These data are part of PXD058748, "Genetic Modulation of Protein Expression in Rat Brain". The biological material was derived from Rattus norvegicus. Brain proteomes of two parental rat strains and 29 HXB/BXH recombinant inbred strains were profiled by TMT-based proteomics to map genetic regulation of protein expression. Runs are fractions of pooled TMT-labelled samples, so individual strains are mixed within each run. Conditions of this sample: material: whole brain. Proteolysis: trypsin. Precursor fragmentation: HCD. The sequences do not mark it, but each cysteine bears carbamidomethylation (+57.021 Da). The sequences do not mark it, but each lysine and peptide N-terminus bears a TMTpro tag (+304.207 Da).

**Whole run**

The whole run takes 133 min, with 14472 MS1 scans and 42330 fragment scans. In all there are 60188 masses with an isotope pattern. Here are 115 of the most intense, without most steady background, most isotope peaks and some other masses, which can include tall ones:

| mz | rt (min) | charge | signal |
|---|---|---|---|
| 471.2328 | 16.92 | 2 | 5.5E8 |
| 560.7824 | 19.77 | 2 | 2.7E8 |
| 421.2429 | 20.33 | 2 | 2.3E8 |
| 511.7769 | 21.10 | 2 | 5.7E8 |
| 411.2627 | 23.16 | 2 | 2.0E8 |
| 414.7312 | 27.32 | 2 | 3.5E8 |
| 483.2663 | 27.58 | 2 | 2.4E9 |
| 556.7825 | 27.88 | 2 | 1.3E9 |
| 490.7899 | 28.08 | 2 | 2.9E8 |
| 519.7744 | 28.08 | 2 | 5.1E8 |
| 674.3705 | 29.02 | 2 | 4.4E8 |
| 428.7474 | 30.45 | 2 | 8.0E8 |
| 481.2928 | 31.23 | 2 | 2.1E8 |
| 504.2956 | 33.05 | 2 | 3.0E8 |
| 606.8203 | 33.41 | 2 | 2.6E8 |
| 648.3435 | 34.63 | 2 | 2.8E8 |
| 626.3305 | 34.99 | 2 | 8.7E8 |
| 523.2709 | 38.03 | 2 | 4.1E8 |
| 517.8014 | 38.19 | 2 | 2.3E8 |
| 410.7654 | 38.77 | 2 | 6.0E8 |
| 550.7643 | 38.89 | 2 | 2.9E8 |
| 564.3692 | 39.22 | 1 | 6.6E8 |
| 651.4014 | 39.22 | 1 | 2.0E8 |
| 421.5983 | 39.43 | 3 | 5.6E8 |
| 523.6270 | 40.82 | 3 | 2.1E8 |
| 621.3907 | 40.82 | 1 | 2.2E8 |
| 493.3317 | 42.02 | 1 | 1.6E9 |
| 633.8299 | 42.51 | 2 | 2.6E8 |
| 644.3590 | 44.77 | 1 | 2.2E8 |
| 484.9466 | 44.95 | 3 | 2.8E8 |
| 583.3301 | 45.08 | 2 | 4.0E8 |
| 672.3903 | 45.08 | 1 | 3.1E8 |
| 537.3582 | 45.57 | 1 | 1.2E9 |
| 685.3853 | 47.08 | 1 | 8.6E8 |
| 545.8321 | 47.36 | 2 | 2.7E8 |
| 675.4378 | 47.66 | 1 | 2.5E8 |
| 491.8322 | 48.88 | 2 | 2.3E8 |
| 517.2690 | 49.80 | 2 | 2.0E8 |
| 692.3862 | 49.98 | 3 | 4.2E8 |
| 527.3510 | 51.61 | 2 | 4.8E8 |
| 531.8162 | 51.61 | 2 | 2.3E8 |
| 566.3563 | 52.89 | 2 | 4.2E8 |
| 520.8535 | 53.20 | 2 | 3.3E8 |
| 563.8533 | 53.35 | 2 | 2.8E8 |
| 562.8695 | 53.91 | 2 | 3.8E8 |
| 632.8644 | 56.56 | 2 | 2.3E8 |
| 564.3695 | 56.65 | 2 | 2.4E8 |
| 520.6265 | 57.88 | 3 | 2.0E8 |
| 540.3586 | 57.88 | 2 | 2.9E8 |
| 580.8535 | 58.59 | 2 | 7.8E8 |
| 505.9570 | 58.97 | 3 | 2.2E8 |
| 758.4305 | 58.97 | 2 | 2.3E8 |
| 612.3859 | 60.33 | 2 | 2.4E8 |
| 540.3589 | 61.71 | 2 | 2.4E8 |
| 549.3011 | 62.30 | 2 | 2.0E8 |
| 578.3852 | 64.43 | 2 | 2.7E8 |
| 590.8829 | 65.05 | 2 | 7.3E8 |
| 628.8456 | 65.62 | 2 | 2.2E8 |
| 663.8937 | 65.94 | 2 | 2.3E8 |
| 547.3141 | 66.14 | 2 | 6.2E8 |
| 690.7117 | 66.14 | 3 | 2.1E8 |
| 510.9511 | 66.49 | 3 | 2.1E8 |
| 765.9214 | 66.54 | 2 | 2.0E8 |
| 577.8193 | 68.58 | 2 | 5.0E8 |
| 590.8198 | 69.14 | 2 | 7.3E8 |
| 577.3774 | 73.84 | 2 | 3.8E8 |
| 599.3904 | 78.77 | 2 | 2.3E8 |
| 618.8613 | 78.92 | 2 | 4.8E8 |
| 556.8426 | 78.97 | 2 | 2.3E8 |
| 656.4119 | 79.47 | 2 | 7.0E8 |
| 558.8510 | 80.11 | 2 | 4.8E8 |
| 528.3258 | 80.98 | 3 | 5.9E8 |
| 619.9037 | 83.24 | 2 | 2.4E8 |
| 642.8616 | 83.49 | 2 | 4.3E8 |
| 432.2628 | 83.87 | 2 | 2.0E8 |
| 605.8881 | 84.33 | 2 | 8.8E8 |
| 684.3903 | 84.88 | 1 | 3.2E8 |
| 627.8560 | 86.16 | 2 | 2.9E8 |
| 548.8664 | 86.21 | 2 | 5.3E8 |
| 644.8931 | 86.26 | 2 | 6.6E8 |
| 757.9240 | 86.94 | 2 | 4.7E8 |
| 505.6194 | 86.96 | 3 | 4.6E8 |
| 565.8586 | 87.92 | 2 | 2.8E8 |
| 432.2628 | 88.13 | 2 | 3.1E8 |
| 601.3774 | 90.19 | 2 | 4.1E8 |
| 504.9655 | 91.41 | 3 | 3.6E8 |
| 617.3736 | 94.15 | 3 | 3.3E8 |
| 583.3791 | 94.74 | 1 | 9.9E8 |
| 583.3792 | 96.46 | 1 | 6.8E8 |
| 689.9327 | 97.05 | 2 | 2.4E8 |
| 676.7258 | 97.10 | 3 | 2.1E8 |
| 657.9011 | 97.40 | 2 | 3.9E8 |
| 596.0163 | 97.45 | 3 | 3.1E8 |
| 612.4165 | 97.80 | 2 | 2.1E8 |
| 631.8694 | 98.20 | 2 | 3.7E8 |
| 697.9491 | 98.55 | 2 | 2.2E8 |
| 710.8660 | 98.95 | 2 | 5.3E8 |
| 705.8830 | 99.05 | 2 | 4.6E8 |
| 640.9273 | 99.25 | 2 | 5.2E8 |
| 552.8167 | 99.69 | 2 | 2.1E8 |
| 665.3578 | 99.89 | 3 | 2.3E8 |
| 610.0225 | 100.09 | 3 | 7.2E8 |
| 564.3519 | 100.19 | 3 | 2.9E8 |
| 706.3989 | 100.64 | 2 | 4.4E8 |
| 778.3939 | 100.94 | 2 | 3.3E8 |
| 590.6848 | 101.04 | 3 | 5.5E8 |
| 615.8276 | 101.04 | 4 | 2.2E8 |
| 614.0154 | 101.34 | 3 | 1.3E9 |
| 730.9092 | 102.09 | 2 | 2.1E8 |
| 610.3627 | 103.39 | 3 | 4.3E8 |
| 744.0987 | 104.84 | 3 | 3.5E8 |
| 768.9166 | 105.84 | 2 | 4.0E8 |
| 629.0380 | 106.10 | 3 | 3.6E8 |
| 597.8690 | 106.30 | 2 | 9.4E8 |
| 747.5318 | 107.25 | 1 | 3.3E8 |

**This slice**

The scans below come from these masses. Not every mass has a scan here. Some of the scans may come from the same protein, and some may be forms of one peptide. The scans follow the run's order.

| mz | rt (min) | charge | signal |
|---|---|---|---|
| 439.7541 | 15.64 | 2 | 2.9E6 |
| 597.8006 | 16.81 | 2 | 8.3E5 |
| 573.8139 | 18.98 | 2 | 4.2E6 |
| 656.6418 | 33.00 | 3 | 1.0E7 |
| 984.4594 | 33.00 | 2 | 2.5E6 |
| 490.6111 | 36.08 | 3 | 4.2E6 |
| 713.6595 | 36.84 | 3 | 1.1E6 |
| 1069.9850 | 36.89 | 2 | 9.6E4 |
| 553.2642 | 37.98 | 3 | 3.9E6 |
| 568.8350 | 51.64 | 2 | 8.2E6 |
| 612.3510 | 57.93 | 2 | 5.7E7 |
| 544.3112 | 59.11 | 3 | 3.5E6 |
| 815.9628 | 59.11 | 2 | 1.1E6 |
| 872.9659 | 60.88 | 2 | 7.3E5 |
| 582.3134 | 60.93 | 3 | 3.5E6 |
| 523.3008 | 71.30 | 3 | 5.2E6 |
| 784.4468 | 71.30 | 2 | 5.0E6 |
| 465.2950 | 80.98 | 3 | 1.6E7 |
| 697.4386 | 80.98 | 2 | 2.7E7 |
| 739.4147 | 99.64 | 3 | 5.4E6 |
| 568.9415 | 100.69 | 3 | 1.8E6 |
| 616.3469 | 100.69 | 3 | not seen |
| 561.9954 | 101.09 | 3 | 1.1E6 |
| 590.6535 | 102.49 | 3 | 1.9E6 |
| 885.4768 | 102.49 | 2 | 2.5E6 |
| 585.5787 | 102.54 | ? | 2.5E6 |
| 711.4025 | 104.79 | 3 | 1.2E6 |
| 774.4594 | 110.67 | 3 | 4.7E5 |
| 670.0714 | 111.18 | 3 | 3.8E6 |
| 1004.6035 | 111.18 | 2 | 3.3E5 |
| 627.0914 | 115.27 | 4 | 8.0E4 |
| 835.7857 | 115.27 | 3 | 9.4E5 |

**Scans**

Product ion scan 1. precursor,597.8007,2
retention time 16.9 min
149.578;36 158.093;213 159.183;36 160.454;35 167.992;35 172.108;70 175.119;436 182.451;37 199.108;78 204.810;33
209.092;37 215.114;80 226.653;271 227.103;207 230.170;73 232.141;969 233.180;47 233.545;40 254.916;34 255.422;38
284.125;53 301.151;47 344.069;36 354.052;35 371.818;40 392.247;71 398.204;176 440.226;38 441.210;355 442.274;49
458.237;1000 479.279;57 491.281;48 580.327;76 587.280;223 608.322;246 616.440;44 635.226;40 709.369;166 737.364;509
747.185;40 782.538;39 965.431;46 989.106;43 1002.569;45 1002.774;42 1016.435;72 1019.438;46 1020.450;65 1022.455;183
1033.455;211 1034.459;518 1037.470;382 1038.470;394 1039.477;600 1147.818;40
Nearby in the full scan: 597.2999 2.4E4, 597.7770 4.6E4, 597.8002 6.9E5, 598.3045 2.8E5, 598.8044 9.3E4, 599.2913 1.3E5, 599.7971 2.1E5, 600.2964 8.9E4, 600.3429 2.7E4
Best candidate: SSEEPEGR 85%
Source protein: Zinc finger protein 346 (Zfp346, A0A0G2K7Z1)
Peak annotations: 458.24: y4; 232.14: y2; 737.36: b4; 175.12: y1; 441.21: y4-17; 608.32: b3; 587.28: y5; 158.09: y1-17; 227.10: int. EP; 709.37: a4; 215.11: y2-17; 199.11: int. EP-28; 580.33: a3; 392.25: b1; 479.28: b2; 284.13: int. PEG; 440.23: y4-18; 209.09: int. EP-18

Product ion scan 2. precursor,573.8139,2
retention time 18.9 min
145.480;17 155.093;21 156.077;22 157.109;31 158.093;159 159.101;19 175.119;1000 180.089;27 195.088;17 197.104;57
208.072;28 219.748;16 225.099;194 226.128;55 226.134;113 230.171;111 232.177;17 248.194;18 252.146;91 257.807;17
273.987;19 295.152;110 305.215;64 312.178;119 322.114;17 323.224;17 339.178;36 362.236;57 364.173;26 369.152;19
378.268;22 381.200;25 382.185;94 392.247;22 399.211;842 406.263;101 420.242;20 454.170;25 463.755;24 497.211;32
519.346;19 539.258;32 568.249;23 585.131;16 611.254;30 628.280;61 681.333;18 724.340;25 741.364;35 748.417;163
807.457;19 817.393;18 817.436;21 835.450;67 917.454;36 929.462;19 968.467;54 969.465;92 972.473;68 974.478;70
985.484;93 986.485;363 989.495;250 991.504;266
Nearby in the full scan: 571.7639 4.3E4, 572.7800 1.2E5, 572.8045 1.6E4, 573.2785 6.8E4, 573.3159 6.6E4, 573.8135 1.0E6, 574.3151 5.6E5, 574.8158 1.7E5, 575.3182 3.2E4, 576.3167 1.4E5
Best candidate: TLGGDSHR 95%
Source protein: A-kinase anchor protein 12 (Akap12, Q5QD51)
Peak annotations: 175.12: y1; 399.21: y3; 225.10: int. SH; 748.42: b5; 158.09: y1-17; 312.18: y2; 295.15: y2-17; 406.26: b1; 382.19: y3-17; 835.45: b6; 305.22: tag ion; 628.28: y6; 197.10: int. SH-28; 741.36: y7; 497.21: y4-17; 157.11: y1-18; 611.25: y6-17; 381.20: y3-18; 724.34: y7-17; 378.27: a1; 817.44: b6-18; 519.35: b2; 807.46: a6

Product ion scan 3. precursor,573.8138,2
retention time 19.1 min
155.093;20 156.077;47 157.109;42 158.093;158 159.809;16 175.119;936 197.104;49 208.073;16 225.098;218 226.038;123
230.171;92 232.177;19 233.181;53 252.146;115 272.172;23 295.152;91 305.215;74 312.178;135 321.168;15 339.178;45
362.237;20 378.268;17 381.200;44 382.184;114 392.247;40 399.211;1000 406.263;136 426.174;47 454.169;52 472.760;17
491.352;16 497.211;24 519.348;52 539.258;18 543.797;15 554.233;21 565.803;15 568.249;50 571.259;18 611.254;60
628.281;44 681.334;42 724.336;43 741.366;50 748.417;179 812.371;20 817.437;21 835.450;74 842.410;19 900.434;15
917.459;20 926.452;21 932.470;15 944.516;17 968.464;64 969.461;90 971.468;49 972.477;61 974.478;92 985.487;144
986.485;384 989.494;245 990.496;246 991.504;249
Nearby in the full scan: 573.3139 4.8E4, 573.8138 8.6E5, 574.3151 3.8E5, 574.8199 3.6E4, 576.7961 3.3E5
The same precursor as scan 2 and at about the same time. Shared peaks include that scan's b2, b5, b6, y1, y2, y3, y6 and y7.
Best candidate: TLGGDSHR 99%
Source protein: A-kinase anchor protein 12 (Akap12, Q5QD51)
Peak annotations: 399.21: y3; 175.12: y1; 225.10: int. SH; 748.42: b5; 158.09: y1-17; 406.26: b1; 312.18: y2; 382.18: y3-17; 295.15: y2-17; 305.22: tag ion; 835.45: b6; 611.25: y6-17; 519.35: b2; 741.37: y7; 197.10: int. SH-28; 381.20: y3-18; 628.28: y6; 724.34: y7-17; 157.11: y1-18; 497.21: y4-17; 817.44: b6-18; 554.23: y5-17; 571.26: y5; 378.27: a1; 491.35: a2

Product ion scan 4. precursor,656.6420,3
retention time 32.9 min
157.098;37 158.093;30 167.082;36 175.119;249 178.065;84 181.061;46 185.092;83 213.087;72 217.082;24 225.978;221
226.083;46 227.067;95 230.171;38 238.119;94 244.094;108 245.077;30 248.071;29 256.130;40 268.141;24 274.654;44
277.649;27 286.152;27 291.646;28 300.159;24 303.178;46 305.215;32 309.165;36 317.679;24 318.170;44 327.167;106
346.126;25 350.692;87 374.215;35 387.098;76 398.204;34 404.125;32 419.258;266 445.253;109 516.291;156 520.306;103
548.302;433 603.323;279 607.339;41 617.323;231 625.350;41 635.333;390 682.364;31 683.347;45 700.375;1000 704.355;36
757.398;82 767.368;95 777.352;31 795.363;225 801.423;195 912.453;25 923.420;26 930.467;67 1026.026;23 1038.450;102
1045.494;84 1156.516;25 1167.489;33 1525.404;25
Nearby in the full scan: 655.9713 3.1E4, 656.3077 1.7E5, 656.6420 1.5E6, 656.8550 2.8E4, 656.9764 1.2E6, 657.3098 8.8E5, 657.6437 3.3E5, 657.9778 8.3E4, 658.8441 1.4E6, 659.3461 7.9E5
Best candidate: NESCQDETPSAAAQR 99%
Source protein: A-kinase anchor protein 12 (Akap12, Q5QD51)
Peak annotations: 700.38: y7; 548.30: b2; 635.33: b3; 603.32: y6; 419.26: b1; 175.12: y1; 617.32: b3-18; 795.36: b4; 801.42: y8; 516.29: y5; 445.25: y4; 244.09: int. QD; 327.17: int. PSAA; 520.31: a2; 1038.45: b6; 227.07: int. DE-18; 767.37: a4; 238.12: int. PSA-18; 350.69: y7^2; 1045.49: y10; 185.09: int. PS; 930.47: y9; 303.18: y2; 683.35: y7-17; 607.34: a3; 256.13: int. PSA; 157.10: int. PS-28; 167.08: int. PS-18; 374.22: y3; 398.20: int. PSAAA; 1167.49: b7; 305.22: tag ion; 404.13: int. CQD; 682.36: y7-18; 777.35: b4-18; 245.08: int. DE; 158.09: y1-17; 248.07: int. SC; 286.15: y2-17; 923.42: b5; 912.45: y9-18; 346.13: int. DET; 1156.52: y11-17; 217.08: int. ES

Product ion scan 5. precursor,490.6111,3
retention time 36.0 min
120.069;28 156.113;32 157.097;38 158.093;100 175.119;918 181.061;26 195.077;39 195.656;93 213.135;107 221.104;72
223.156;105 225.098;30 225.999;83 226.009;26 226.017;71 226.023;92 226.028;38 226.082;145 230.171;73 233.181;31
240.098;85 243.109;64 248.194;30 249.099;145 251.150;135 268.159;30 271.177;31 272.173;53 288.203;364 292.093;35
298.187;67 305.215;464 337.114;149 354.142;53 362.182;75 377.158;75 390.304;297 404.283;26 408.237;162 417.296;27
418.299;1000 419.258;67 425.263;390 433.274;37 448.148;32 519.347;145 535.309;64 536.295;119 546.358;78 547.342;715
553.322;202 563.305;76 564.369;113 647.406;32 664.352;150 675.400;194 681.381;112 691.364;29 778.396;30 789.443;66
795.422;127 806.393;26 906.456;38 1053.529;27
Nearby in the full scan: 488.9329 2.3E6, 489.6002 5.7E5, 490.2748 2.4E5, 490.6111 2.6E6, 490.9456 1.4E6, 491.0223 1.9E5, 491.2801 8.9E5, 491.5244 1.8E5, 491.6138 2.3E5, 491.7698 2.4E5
Best candidate: LEQNQQHLR 99%
Source protein: Lys-63-specific deubiquitinase BRCC36 (Brcc3, B2RYM5)
Peak annotations: 418.30: b1; 175.12: y1; 547.34: b2; 305.22: tag ion; 425.26: y3; 288.20: y2; 390.30: a1; 553.32: y4; 675.40: b3; 408.24: y3-17; 664.35: y5-17; 519.35: a2; 251.15: int. HL; 795.42: y6; 536.30: y4-17; 681.38: y5; 213.14: y3^2; 223.16: int. HL-28; 158.09: y1-17; 789.44: b4; 535.31: y4-18; 243.11: int. QN; 906.46: y7-17; 647.41: a3; 271.18: y2-17; 778.40: y6-17

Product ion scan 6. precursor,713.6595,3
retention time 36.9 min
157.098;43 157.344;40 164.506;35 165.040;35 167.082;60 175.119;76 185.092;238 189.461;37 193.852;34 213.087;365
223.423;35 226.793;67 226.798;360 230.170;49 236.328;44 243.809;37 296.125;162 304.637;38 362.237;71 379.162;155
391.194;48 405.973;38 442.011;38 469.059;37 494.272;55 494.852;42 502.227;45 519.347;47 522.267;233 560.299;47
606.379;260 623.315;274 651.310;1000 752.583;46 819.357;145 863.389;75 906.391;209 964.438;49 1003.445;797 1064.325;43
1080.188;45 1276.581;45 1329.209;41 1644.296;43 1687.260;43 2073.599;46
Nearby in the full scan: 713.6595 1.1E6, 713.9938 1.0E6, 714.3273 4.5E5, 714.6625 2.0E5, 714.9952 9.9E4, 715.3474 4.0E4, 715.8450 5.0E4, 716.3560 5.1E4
Best candidate: GCEPDTTAPSGQNESER 99%
Source protein: Voltage-dependent R-type calcium channel subunit alpha-1E (Cacna1e, Q07652)
Peak annotations: 651.31: b3; 1003.45: y9; 213.09: int. PD; 623.32: a3; 185.09: int. PS; 522.27: b2; 906.39: y8; 819.36: y7; 175.12: y1; 863.39: b5; 362.24: b1; 167.08: int. PS-18; 494.27: a2; 964.44: b6; 391.19: y3; 1276.58: y12; 502.23: y9^2; 157.10: int. PS-28

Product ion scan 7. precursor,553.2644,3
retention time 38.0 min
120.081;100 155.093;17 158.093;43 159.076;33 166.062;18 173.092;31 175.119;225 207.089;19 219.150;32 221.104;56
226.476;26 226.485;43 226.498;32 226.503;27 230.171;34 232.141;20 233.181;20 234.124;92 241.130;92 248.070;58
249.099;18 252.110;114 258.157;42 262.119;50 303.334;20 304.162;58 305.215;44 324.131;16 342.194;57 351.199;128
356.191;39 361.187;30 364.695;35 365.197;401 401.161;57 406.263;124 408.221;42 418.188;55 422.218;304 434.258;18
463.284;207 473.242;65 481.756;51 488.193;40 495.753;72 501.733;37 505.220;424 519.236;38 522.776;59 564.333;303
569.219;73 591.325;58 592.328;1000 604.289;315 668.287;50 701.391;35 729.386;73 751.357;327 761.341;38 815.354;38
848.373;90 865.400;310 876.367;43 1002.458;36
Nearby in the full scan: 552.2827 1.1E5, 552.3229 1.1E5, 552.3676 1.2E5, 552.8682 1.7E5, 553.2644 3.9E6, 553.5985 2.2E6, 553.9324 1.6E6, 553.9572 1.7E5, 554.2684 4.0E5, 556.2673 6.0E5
Best candidate: TGEHNFVSCM[Oxidation]R 99%
Source protein: Ester hydrolase C11orf54 homolog (Q5U2Q3)
Peak annotations: 592.33: b3; 505.22: y4-64; 365.20: b4^2; 751.36: y6-64; 604.29: y5-64; 865.40: y7-64; 422.22: b5^2; 564.33: a3; 175.12: y1; 463.28: b2; 406.26: b1; 252.11: int. HN; 120.08: imm. F; 234.12: int. NF-28; 569.22: y4; 729.39: b4; 495.75: b6^2; 248.07: int. SC; 418.19: y3-64; 262.12: int. NF; 668.29: y5; 305.22: tag ion; 158.09: y1-17; 258.16: y2-64; 356.19: b4-18^2; 815.35: y6; 1002.46: y8-64; 701.39: a4; 361.19: int. NFV; 324.13: int. GEH

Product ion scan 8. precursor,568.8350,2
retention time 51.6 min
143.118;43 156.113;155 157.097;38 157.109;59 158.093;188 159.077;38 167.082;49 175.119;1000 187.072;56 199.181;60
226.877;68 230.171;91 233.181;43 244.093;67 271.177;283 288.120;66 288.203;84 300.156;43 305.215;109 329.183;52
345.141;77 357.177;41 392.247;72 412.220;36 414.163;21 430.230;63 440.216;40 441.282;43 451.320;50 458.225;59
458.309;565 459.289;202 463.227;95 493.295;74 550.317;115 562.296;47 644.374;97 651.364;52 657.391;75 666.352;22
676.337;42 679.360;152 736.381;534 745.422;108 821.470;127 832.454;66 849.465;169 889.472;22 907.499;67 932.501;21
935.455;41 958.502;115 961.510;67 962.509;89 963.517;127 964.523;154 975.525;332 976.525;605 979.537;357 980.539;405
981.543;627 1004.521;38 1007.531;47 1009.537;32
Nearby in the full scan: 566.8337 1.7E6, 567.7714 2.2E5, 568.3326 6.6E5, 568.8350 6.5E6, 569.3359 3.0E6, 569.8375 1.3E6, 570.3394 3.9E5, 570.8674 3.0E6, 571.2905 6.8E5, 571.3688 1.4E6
Best candidate: STGEGIIR 99%
Source protein: Calsyntenin-1 (Clstn1, Q6Q0N0)
Peak annotations: 175.12: y1; 458.31: y4; 736.38: b5; 271.18: y2-17; 158.09: y1-17; 849.47: b6; 679.36: b4; 821.47: a6; 550.32: b3; 305.22: tag ion; 745.42: y7; 644.37: y6; 288.20: y2; 345.14: int. TGEG; 493.30: b2; 392.25: b1; 244.09: int. GEG; 288.12: int. TGE; 157.11: y1-18; 651.36: a4; 300.16: int. EGI; 441.28: y4-17; 357.18: int. GEGI

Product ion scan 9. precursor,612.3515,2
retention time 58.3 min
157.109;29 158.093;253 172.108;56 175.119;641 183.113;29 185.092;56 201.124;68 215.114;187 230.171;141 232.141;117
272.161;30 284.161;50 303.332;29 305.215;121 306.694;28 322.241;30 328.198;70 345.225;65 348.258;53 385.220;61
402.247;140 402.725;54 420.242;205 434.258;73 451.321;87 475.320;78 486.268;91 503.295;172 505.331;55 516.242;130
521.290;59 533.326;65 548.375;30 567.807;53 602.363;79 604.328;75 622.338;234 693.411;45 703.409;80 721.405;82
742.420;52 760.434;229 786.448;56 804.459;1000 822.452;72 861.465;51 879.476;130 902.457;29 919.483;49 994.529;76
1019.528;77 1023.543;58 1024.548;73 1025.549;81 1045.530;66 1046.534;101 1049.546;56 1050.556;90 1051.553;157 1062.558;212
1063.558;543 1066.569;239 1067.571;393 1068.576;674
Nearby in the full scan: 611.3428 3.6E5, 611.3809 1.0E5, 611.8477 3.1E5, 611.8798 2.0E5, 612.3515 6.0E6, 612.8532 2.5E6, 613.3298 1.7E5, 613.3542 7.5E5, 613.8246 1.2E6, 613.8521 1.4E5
Best candidate: DTTVTGLGR 99%
Source protein: Trifunctional enzyme subunit alpha, mitochondrial (Hadha, Q64428)
Peak annotations: 804.46: y8; 175.12: y1; 158.09: y1-17; 622.34: b3; 420.24: b1; 215.11: y2-17; 503.30: y5; 402.25: y4; 879.48: b6; 305.22: tag ion; 232.14: y2; 486.27: y5-17; 721.41: b4; 703.41: y7; 602.36: y6; 604.33: b3-18; 822.45: b5; 328.20: y3-17; 201.12: int. TV; 345.23: y3; 385.22: y4-17; 521.29: b2; 786.45: y8-18; 861.47: b6-18; 693.41: a4; 272.16: int. TGL; 157.11: y1-18; 183.11: int. TV-18

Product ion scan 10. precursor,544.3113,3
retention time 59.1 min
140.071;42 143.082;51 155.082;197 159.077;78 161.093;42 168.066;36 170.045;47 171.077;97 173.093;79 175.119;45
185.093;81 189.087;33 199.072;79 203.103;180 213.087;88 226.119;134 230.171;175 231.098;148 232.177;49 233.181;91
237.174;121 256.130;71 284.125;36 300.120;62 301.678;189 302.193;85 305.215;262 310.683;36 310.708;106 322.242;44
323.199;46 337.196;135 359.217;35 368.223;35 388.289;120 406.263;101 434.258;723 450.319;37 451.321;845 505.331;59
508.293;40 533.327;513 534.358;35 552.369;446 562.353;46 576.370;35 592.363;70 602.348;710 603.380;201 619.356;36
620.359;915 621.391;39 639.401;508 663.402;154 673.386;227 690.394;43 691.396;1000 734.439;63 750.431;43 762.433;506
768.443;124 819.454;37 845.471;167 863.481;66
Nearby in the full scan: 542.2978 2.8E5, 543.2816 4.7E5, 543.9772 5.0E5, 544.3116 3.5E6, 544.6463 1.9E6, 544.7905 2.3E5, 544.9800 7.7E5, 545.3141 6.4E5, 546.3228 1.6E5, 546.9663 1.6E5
Best candidate: EVSAATESTK 99%
Source protein: Diacylglycerol kinase theta (Dgkq, D3ZEY4)
Peak annotations: 691.40: b4; 620.36: b3; 451.32: y1; 434.26: b1; 602.35: b3-18; 533.33: b2; 639.40: y3; 762.43: b5; 552.37: y2; 305.22: tag ion; 673.39: b4-18; 155.08: int. AT-18; 203.10: int. TE-28; 845.47: b6-18; 663.40: a4; 231.10: int. TE; 768.44: y4; 406.26: a1; 171.08: int. ST-18; 213.09: int. TE-18; 173.09: int. AT; 159.08: int. SA; 592.36: a3; 863.48: b6; 734.44: a5; 505.33: a2; 143.08: int. AA; 750.43: y4-18; 161.09: int. ST-28; 621.39: y3-18; 534.36: y2-18; 189.09: int. ST

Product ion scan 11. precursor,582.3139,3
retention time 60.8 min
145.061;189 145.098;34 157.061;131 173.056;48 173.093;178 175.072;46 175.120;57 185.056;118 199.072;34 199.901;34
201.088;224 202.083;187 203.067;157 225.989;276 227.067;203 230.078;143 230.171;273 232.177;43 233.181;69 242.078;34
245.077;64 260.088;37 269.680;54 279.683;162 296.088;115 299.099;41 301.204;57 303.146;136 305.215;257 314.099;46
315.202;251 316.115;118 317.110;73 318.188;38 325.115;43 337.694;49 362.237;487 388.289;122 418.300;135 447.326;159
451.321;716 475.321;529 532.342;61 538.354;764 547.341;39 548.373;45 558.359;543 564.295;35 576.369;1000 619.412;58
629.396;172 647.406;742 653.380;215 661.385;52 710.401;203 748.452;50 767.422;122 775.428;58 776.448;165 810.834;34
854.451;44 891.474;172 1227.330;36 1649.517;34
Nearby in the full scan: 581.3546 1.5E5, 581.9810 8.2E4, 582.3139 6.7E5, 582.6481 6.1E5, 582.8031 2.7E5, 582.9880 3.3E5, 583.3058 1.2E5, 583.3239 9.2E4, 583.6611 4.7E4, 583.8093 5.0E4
Best candidate: GLTAEDSGGDSK 99%
Source protein: N-terminal amino-acid N(alpha)-acetyltransferase NatA (Naa10, D3ZUQ2)
Peak annotations: 576.37: b3; 538.35: y2; 647.41: b4; 451.32: y1; 558.36: b3-18; 475.32: b2; 362.24: b1; 305.22: tag ion; 201.09: int. AE; 653.38: y3; 710.40: y4; 227.07: int. ED-18; 145.06: int. SG; 202.08: int. SGG; 173.09: int. TA; 629.40: b4-18; 891.47: b6; 776.45: b5; 447.33: a2; 203.07: int. DS; 230.08: int. GGD; 767.42: y5; 185.06: int. DS-18; 316.12: int. AED; 317.11: int. DSGG; 245.08: int. ED; 619.41: a4; 269.68: y2^2; 748.45: a5; 173.06: int. GD; 175.07: int. DS-28; 548.37: a3; 854.45: y6; 318.19: y3-18^2; 260.09: int. DSG; 145.10: int. TA-28; 242.08: int. DSG-18

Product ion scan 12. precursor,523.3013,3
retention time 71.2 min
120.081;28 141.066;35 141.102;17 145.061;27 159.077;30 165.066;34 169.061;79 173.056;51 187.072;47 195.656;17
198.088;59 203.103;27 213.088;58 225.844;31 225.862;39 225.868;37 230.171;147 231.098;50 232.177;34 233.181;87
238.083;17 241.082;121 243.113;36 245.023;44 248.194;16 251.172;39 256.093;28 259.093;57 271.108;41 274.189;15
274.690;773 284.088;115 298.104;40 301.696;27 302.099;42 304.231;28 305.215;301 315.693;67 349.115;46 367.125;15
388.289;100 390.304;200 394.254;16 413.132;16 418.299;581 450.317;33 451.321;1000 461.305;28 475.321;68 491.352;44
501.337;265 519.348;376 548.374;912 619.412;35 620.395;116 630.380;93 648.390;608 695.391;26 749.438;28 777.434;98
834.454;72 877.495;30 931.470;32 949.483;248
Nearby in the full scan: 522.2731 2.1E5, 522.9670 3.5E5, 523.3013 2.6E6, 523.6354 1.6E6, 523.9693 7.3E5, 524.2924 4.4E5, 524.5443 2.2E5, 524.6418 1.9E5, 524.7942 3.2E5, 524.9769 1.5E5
Best candidate: LTEEGDAPK 99%
Source protein: A-kinase anchor protein 12 (Akap12, Q5QD51)
Peak annotations: 451.32: y1; 548.37: y2; 274.69: y2^2; 648.39: b3; 418.30: b1; 519.35: b2; 305.22: tag ion; 501.34: b2-18; 949.48: b6; 390.30: a1; 241.08: int. EE-18; 620.40: a3; 284.09: int. EGD-18; 777.43: b4; 630.38: b3-18; 169.06: int. EG-18; 834.45: b5; 213.09: int. TE-18; 259.09: int. EE; 173.06: int. GD; 231.10: int. TE; 187.07: int. EG; 491.35: a2; 302.10: int. EGD; 619.41: y3; 931.47: b6-18; 159.08: int. EG-28; 749.44: a4; 203.10: int. TE-28; 301.70: y3-17^2; 145.06: int. GD-28

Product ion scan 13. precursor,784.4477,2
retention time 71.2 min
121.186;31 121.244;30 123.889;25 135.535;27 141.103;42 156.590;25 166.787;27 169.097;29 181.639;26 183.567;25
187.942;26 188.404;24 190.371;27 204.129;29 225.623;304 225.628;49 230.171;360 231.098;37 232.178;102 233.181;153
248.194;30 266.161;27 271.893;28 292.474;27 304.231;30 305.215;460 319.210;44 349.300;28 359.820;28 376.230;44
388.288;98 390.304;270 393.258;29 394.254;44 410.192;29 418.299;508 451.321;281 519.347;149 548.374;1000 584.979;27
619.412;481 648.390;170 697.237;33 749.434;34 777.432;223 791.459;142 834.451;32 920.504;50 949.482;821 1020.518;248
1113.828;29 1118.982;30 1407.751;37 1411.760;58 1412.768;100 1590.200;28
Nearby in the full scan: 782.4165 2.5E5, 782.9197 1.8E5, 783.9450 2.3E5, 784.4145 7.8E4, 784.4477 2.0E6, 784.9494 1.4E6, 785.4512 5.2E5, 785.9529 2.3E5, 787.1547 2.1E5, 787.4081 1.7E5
Same neutral mass as scan 12, at another charge and at about the same time. The peaks in common include that scan's b2, b3, b4, b5, b6, y1, y2 and y3.
Best candidate: LTEEGDAPK 99%
Source protein: A-kinase anchor protein 12 (Akap12, Q5QD51)
Peak annotations: 548.37: y2; 949.48: b6; 418.30: b1; 619.41: y3; 305.22: tag ion; 451.32: y1; 390.30: a1; 1020.52: b7; 777.43: b4; 648.39: b3; 519.35: b2; 791.46: y5; 920.50: y6; 141.10: int. AP-28; 231.10: int. TE; 749.43: a4; 834.45: b5; 169.10: int. AP

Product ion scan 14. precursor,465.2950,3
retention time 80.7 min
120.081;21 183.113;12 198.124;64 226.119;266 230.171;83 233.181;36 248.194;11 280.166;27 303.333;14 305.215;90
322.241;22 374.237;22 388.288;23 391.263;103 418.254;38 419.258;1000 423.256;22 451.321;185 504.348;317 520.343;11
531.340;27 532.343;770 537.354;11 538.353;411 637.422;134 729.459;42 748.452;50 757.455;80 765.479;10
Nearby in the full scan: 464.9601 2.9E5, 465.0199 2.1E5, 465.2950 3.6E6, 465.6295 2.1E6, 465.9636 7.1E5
Best candidate: NIPQVSK 99%
Source protein: ArfGAP with dual PH domains 1 (Adap1, A0A8I5ZRW6)
Peak annotations: 419.26: b1; 532.34: b2; 538.35: y2; 504.35: a2; 226.12: int. PQ; 451.32: y1; 637.42: y3; 391.26: a1; 305.22: tag ion; 757.46: b4; 198.12: int. PQ-28; 748.45: y4-17; 729.46: a4; 374.24: y4-18^2; 423.26: y5-17^2; 520.34: y2-18; 765.48: y4

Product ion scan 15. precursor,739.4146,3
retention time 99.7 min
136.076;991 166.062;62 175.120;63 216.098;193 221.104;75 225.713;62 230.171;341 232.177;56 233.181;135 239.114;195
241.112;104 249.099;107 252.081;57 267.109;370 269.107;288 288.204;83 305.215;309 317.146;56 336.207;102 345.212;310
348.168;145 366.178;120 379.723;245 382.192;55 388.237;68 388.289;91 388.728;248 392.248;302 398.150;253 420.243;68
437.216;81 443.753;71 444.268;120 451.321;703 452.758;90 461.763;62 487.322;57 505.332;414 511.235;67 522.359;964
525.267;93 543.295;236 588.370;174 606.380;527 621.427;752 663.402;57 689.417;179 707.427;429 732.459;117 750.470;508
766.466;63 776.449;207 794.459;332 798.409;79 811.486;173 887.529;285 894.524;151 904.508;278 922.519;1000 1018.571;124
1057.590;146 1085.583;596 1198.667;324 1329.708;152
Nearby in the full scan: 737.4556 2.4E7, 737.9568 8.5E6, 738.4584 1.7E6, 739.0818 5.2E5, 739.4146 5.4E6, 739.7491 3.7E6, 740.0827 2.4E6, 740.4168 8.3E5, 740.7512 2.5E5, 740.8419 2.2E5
Best candidate: SLTTSQYLMHEVAK 99%
Source protein: Family with sequence similarity 120 member A (Fam120a, D4AB03)
Peak annotations: 922.52: b6; 136.08: imm. Y; 522.36: y2; 621.43: y3; 451.32: y1; 1085.58: b7; 606.38: b3; 750.47: y4; 707.43: b4; 505.33: b2; 267.11: int. HE; 794.46: b5; 1198.67: b8; 305.22: tag ion; 392.25: b1; 269.11: int. MH; 887.53: y5; 904.51: b6-18; 398.15: int. MHE; 776.45: b5-18; 239.11: int. HE-28; 216.10: int. SQ; 689.42: b4-18; 588.37: b3-18; 1329.71: b9; 894.52: a6; 1057.59: a7; 348.17: int. HEV-18; 1018.57: y6; 366.18: int. HEV; 444.27: y5^2; 732.46: y4-18; 249.10: int. HE-18; 241.11: int. MH-28; 437.22: int. HEVA; 798.41: b11^2; 511.24: int. LMHE; 766.47: a5; 487.32: b2-18; 317.15: int. TSQ; 382.19: int. LMH

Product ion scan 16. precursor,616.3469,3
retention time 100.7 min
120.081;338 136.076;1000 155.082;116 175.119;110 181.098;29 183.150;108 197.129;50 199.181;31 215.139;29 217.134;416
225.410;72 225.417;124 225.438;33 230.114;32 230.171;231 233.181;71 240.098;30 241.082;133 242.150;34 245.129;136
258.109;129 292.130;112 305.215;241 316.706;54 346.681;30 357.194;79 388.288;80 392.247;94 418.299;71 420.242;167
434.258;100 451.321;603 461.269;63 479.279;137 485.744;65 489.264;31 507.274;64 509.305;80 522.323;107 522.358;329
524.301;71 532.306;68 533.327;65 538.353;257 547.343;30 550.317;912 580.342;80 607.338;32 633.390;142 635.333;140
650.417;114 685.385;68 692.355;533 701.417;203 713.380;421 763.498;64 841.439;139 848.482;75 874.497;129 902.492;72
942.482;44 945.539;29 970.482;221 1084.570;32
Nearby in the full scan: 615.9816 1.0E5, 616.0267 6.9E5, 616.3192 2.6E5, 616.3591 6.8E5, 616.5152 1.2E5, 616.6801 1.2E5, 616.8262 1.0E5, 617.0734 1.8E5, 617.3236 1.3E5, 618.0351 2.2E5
Best candidate: DSQGPLPFYSK 99%
Source protein: Mitochondrial dicarboxylate carrier (Slc25a10, O89035)
Peak annotations: 136.08: imm. Y; 451.32: y1; 692.36: b4; 120.08: imm. F; 538.35: y2; 305.22: tag ion; 701.42: y3; 420.24: b1; 635.33: b3; 479.28: a2; 874.50: a6; 392.25: a1; 848.48: y4; 902.49: b6; 507.27: b2; 607.34: a3; 489.26: b2-18; 945.54: y5

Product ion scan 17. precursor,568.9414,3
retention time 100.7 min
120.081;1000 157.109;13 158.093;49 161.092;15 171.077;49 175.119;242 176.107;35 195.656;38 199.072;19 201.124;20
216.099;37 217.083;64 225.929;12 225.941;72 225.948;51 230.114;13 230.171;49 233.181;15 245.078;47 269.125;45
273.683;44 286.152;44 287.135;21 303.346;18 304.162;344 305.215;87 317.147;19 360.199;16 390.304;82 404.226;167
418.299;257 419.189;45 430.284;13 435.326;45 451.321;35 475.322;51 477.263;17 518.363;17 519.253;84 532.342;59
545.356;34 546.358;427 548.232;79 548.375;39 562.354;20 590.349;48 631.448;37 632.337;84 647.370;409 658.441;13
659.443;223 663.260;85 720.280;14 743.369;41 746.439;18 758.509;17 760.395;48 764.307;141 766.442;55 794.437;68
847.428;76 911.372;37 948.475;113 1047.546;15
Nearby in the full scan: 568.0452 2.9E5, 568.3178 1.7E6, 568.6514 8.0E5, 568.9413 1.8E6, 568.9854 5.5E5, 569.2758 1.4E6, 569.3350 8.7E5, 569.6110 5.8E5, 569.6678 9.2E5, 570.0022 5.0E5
Best candidate: LGGDFFTDEDER 99%
Source protein: cGMP-dependent 3',5'-cyclic phosphodiesterase (Pde2a, Q01062)
Peak annotations: 120.08: imm. F; 647.37: b4; 304.16: y2; 418.30: b1; 175.12: y1; 764.31: y6; 305.22: tag ion; 663.26: y5; 390.30: a1; 548.23: y4; 794.44: b5; 217.08: int. TD; 532.34: b3; 766.44: a5; 475.32: b2; 158.09: y1-17; 245.08: int. DE; 419.19: y3; 286.15: y2-18; 911.37: y7; 287.14: y2-17; 199.07: int. TD-18; 157.11: y1-18

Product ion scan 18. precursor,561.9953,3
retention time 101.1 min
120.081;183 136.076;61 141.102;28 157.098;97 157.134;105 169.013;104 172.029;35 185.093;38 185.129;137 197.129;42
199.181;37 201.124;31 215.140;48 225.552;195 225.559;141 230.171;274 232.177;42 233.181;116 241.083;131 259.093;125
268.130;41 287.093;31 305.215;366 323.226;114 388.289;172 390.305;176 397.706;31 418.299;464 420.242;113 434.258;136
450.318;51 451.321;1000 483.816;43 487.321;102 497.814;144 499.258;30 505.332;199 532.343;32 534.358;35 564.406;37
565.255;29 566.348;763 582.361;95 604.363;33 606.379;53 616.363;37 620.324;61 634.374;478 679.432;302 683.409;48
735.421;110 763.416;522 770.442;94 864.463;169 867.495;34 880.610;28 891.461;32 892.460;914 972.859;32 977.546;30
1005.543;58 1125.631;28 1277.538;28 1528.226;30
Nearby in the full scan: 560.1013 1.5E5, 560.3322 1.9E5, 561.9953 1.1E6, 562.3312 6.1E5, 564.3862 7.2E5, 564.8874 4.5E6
Best candidate: LSEEELLDK 99%
Source protein: Interferon-induced protein 35 (Ifi35, F7FJL7)
Peak annotations: 451.32: y1; 892.46: b5; 566.35: y2; 763.42: b4; 634.37: b3; 418.30: b1; 305.22: tag ion; 679.43: y3; 505.33: b2; 390.31: a1; 864.46: a5; 241.08: int. EE-18; 259.09: int. EE; 735.42: a4; 487.32: b2-18; 1005.54: b6; 606.38: a3; 616.36: b3-18; 977.55: a6

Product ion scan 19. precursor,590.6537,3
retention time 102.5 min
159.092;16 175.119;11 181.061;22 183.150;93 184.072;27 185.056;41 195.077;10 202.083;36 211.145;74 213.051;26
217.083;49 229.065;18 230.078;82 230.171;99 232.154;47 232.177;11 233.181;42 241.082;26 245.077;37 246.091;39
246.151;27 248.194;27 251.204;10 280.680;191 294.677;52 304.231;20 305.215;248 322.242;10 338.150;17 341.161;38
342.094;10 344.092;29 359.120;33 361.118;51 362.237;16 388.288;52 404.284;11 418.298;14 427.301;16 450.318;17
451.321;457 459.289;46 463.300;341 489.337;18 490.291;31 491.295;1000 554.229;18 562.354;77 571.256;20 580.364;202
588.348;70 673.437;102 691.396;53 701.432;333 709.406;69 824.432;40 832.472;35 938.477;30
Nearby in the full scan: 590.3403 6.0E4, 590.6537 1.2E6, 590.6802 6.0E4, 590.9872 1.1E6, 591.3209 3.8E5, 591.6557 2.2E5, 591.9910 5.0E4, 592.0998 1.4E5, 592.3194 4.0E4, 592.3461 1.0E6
Best candidate: WPLMNDEEK 99%
Source protein: Dmx-like 2 (Dmxl2, F1M3W5)
Peak annotations: 491.30: b1; 451.32: y1; 463.30: a1; 701.43: b3; 305.22: tag ion; 580.36: y2; 673.44: a3; 183.15: int. PL-28; 230.08: int. ND; 562.35: y2-18; 211.15: int. PL; 588.35: b2; 709.41: y3; 691.40: y3-18; 361.12: int. MND; 217.08: int. DE-28; 824.43: y4; 246.09: int. MN; 245.08: int. DE; 202.08: int. ND-28; 832.47: b4; 359.12: int. NDE; 938.48: y5; 571.26: int. PLMND; 159.09: imm. W

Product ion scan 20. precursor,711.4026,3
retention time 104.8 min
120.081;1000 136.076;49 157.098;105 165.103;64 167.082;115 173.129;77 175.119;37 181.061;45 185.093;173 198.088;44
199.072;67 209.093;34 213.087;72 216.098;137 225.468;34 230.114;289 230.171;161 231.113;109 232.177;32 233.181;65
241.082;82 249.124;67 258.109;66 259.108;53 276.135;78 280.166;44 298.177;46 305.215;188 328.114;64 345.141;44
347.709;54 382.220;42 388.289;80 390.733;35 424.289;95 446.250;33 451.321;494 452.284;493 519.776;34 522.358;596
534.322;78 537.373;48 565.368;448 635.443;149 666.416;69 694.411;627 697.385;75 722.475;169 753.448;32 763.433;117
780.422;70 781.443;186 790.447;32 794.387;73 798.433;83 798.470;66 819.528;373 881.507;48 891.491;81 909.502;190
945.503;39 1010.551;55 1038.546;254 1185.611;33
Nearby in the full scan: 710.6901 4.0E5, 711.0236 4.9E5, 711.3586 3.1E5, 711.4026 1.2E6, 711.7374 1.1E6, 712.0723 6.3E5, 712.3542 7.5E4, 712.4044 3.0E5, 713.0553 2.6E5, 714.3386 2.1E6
Best candidate: FLESQEFQPSIAK 99%
Source protein: Serine/threonine-protein phosphatase 2A 56 kDa regulatory subunit (Ppp2r5e, A0ABK0LBC2)
Peak annotations: 120.08: imm. F; 694.41: b3; 522.36: y2; 451.32: y1; 452.28: b1; 565.37: b2; 819.53: y5; 230.11: int. QE-28; 1038.55: b6; 909.50: b5; 305.22: tag ion; 781.44: b4; 185.09: int. PS; 722.48: y4; 635.44: y3; 216.10: int. SQ; 763.43: b4-18; 167.08: int. PS-18; 157.10: int. PS-28; 424.29: a1; 891.49: b5-18; 276.14: int. FQ; 666.42: a3; 258.11: int. QE; 1010.55: a6; 537.37: a2; 881.51: a5; 298.18: int. PSI; 198.09: int. SQ-18; 280.17: int. PSI-18; 345.14: int. ESQ; 1185.61: b7; 753.45: a4

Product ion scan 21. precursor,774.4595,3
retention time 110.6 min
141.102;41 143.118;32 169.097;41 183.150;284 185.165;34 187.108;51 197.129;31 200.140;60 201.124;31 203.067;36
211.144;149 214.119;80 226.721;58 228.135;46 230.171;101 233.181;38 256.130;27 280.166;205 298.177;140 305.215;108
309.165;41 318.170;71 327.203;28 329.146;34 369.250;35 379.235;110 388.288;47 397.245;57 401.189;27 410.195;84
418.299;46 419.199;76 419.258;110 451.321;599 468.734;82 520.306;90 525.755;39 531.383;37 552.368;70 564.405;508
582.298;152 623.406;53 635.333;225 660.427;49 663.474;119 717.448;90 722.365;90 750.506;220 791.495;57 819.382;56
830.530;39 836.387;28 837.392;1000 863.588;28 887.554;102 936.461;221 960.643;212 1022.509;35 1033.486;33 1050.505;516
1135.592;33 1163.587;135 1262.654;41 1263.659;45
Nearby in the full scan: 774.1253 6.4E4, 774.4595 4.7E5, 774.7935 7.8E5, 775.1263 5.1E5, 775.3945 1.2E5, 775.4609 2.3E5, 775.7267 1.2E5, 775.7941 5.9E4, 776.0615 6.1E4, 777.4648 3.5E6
Best candidate: NTDSDVNLVVPLSVIK 99%
Source protein: Cap-specific mRNA (nucleoside-2'-O-)-methyltransferase 1 (Cmtr1, Q5U2Z5)
Peak annotations: 837.39: b5; 451.32: y1; 1050.51: b7; 564.41: y2; 183.15: int. PL-28; 635.33: b3; 936.46: b6; 750.51: y4; 960.64: y6; 280.17: int. PLS-18; 211.14: int. PL; 298.18: int. PLS; 1163.59: b8; 663.47: y3; 419.26: b1; 305.22: tag ion; 520.31: b2; 722.37: b4; 214.12: int. VN; 200.14: int. NL-28; 791.50: y12-18^2; 397.25: int. VPLS; 819.38: b5-18; 187.11: int. SV; 228.14: int. NL; 1263.66: b9 iso1; 169.10: int. SV-18; 1262.65: b9; 203.07: int. DS; 1022.51: a7; 329.15: int. DVN; 1135.59: a8; 1033.49: b7-17; 197.13: int. VP; 201.12: int. LS; 327.20: int. VNL; 863.59: y5
Likely interfering peptide: LLEGIGLESLDSPAATK [z=3] - 531.38: b2; 552.37: y2; 623.41: y3; 660.43: b3; 717.45: b4; 830.53: b5; 887.55: b6

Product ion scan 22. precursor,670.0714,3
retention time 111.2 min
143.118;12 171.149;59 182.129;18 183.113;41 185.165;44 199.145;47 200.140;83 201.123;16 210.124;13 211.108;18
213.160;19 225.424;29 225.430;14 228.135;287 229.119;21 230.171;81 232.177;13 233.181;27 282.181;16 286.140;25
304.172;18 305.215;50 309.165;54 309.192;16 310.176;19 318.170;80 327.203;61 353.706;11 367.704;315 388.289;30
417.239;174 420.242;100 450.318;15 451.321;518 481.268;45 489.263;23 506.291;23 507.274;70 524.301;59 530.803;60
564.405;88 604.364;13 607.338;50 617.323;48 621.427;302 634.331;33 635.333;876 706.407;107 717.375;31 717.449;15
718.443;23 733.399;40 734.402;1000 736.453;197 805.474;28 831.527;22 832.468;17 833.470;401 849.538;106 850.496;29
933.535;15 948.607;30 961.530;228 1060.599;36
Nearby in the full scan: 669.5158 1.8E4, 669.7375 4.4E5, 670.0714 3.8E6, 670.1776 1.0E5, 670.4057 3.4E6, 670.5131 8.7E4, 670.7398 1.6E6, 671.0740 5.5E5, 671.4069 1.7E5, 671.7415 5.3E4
Best candidate: DSQVVQVVLDGLK 99%
Source protein: Importin subunit alpha (Kpna3, Q56R18)
Peak annotations: 734.40: b4; 635.33: b3; 451.32: y1; 833.47: b5; 621.43: y3; 228.14: int. QV; 961.53: b6; 736.45: y4; 706.41: a4; 849.54: y5; 420.24: b1; 564.41: y2; 200.14: int. QV-28; 507.27: b2; 327.20: int. QVV; 171.15: int. VV-28; 305.22: tag ion; 607.34: a3; 617.32: b3-18; 199.15: int. VV; 185.17: int. VL-28; 1060.60: b7; 717.38: b4-17; 948.61: y6; 805.47: a5; 286.14: int. LDG; 489.26: b2-18; 718.44: y4-18; 831.53: y5-18; 229.12: int. LD; 213.16: int. VL; 201.12: int. LD-28; 933.54: a6

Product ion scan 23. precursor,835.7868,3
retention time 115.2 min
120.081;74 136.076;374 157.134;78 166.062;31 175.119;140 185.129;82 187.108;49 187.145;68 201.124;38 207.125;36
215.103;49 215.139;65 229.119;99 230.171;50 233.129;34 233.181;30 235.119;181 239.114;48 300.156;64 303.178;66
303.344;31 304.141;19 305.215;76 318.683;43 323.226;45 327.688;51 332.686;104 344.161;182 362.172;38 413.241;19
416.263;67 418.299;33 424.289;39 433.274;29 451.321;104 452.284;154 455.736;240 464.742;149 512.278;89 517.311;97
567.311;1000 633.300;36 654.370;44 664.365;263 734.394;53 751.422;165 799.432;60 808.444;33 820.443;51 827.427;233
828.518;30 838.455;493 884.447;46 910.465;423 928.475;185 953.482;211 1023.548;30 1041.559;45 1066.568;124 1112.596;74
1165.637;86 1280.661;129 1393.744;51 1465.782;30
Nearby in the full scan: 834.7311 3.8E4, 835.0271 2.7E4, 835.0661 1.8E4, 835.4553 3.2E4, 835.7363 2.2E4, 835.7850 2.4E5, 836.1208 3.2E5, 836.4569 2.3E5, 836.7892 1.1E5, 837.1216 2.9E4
Best candidate: FDPYTLAIDVLDSPHTIQR 99%
Source protein: Tyrosine 3-monooxygenase (Th, P04177)
Peak annotations: 567.31: b2; 838.46: y7; 910.47: b5-18; 136.08: imm. Y; 664.37: b3; 827.43: b4; 953.48: y8; 928.48: b5; 344.16: int. PYT-18; 235.12: int. PH; 751.42: y6; 452.28: b1; 175.12: y1; 1280.66: y11; 1066.57: y9; 229.12: int. ID; 517.31: y4; 1165.64: y10; 185.13: int. LA; 157.13: int. LA-28; 305.22: tag ion; 1112.60: b7; 120.08: imm. F; 187.15: int. TL-28; 416.26: y3; 303.18: y2; 215.14: int. TL; 300.16: int. AID; 799.43: a4; 734.39: y6-17; 327.69: y5^2; 1393.74: y12; 820.44: y7-18; 215.10: int. DV; 187.11: int. DV-28; 239.11: int. HT; 1041.56: b6; 654.37: y5; 318.68: y5-18^2; 424.29: a1; 201.12: int. ID-28; 362.17: int. PYT; 207.13: int. PH-28; 1023.55: b6-18; 413.24: int. LAID

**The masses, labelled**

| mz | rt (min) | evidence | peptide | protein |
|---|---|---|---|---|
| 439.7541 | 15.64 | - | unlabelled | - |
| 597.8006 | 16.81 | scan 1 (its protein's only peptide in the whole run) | SSEEPEGR | Zfp346 (rests on one peptide) |
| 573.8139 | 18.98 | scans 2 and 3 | TLGGDSHR | Akap12 |
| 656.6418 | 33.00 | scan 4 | NESCQDETPSAAAQR | Akap12 |
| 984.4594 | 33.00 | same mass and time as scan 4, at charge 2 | NESCQDETPSAAAQR | Akap12 |
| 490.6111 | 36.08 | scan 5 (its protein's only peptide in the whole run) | LEQNQQHLR | Brcc3 (rests on one peptide) |
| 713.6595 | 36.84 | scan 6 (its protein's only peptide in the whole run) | GCEPDTTAPSGQNESER | Cacna1e (rests on one peptide) |
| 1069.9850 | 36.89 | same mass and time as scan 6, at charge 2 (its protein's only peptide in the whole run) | GCEPDTTAPSGQNESER | Cacna1e (rests on one peptide) |
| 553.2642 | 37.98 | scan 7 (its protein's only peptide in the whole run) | TGEHNFVSCM[Oxidation]R | Ester hydrolase C11orf54 homolog (Q5U2Q3) (rests on one peptide) |
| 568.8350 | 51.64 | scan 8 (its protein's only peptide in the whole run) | STGEGIIR | Clstn1 (rests on one peptide) |
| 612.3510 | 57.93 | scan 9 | DTTVTGLGR | Hadha |
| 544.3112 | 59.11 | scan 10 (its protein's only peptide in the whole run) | EVSAATESTK | Dgkq (rests on one peptide) |
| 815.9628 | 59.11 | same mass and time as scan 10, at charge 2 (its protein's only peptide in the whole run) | EVSAATESTK | Dgkq (rests on one peptide) |
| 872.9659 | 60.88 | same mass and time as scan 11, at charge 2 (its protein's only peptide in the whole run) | GLTAEDSGGDSK | Naa10 (rests on one peptide) |
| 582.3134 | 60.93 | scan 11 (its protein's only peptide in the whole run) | GLTAEDSGGDSK | Naa10 (rests on one peptide) |
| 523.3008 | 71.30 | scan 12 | LTEEGDAPK | Akap12 |
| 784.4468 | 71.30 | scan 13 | LTEEGDAPK | Akap12 |
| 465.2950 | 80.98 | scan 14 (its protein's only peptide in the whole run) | NIPQVSK | Adap1 (rests on one peptide) |
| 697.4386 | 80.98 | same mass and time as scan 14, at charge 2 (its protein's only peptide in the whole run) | NIPQVSK | Adap1 (rests on one peptide) |
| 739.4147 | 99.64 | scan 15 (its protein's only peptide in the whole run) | SLTTSQYLMHEVAK | Fam120a (rests on one peptide) |
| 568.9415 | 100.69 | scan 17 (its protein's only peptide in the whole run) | LGGDFFTDEDER | Pde2a (rests on one peptide) |
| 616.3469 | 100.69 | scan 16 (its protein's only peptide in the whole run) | DSQGPLPFYSK | Slc25a10 (rests on one peptide) |
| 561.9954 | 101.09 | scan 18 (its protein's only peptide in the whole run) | LSEEELLDK | Ifi35 (rests on one peptide) |
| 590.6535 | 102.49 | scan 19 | WPLMNDEEK | Dmxl2 |
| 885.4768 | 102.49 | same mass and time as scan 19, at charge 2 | WPLMNDEEK | Dmxl2 |
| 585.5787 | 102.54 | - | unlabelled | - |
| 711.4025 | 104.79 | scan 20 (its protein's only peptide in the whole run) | FLESQEFQPSIAK | Ppp2r5e (rests on one peptide) |
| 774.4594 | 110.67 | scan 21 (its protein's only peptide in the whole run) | NTDSDVNLVVPLSVIK | Cmtr1 (rests on one peptide) |
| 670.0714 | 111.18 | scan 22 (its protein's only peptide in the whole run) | DSQVVQVVLDGLK | Kpna3 (rests on one peptide) |
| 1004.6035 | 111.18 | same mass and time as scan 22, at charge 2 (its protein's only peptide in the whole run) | DSQVVQVVLDGLK | Kpna3 (rests on one peptide) |
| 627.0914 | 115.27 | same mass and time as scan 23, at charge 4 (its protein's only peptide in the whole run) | FDPYTLAIDVLDSPHTIQR | Th (rests on one peptide) |
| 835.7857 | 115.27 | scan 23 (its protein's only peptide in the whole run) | FDPYTLAIDVLDSPHTIQR | Th (rests on one peptide) |

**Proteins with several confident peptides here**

- Scans 2, 3, 4, 12 and 13: 3 peptides of A-kinase anchor protein 12 (Akap12, Q5QD51). These scans cover residues 693-700, 1553-1567 and 1645-1653 of its 1687 residues.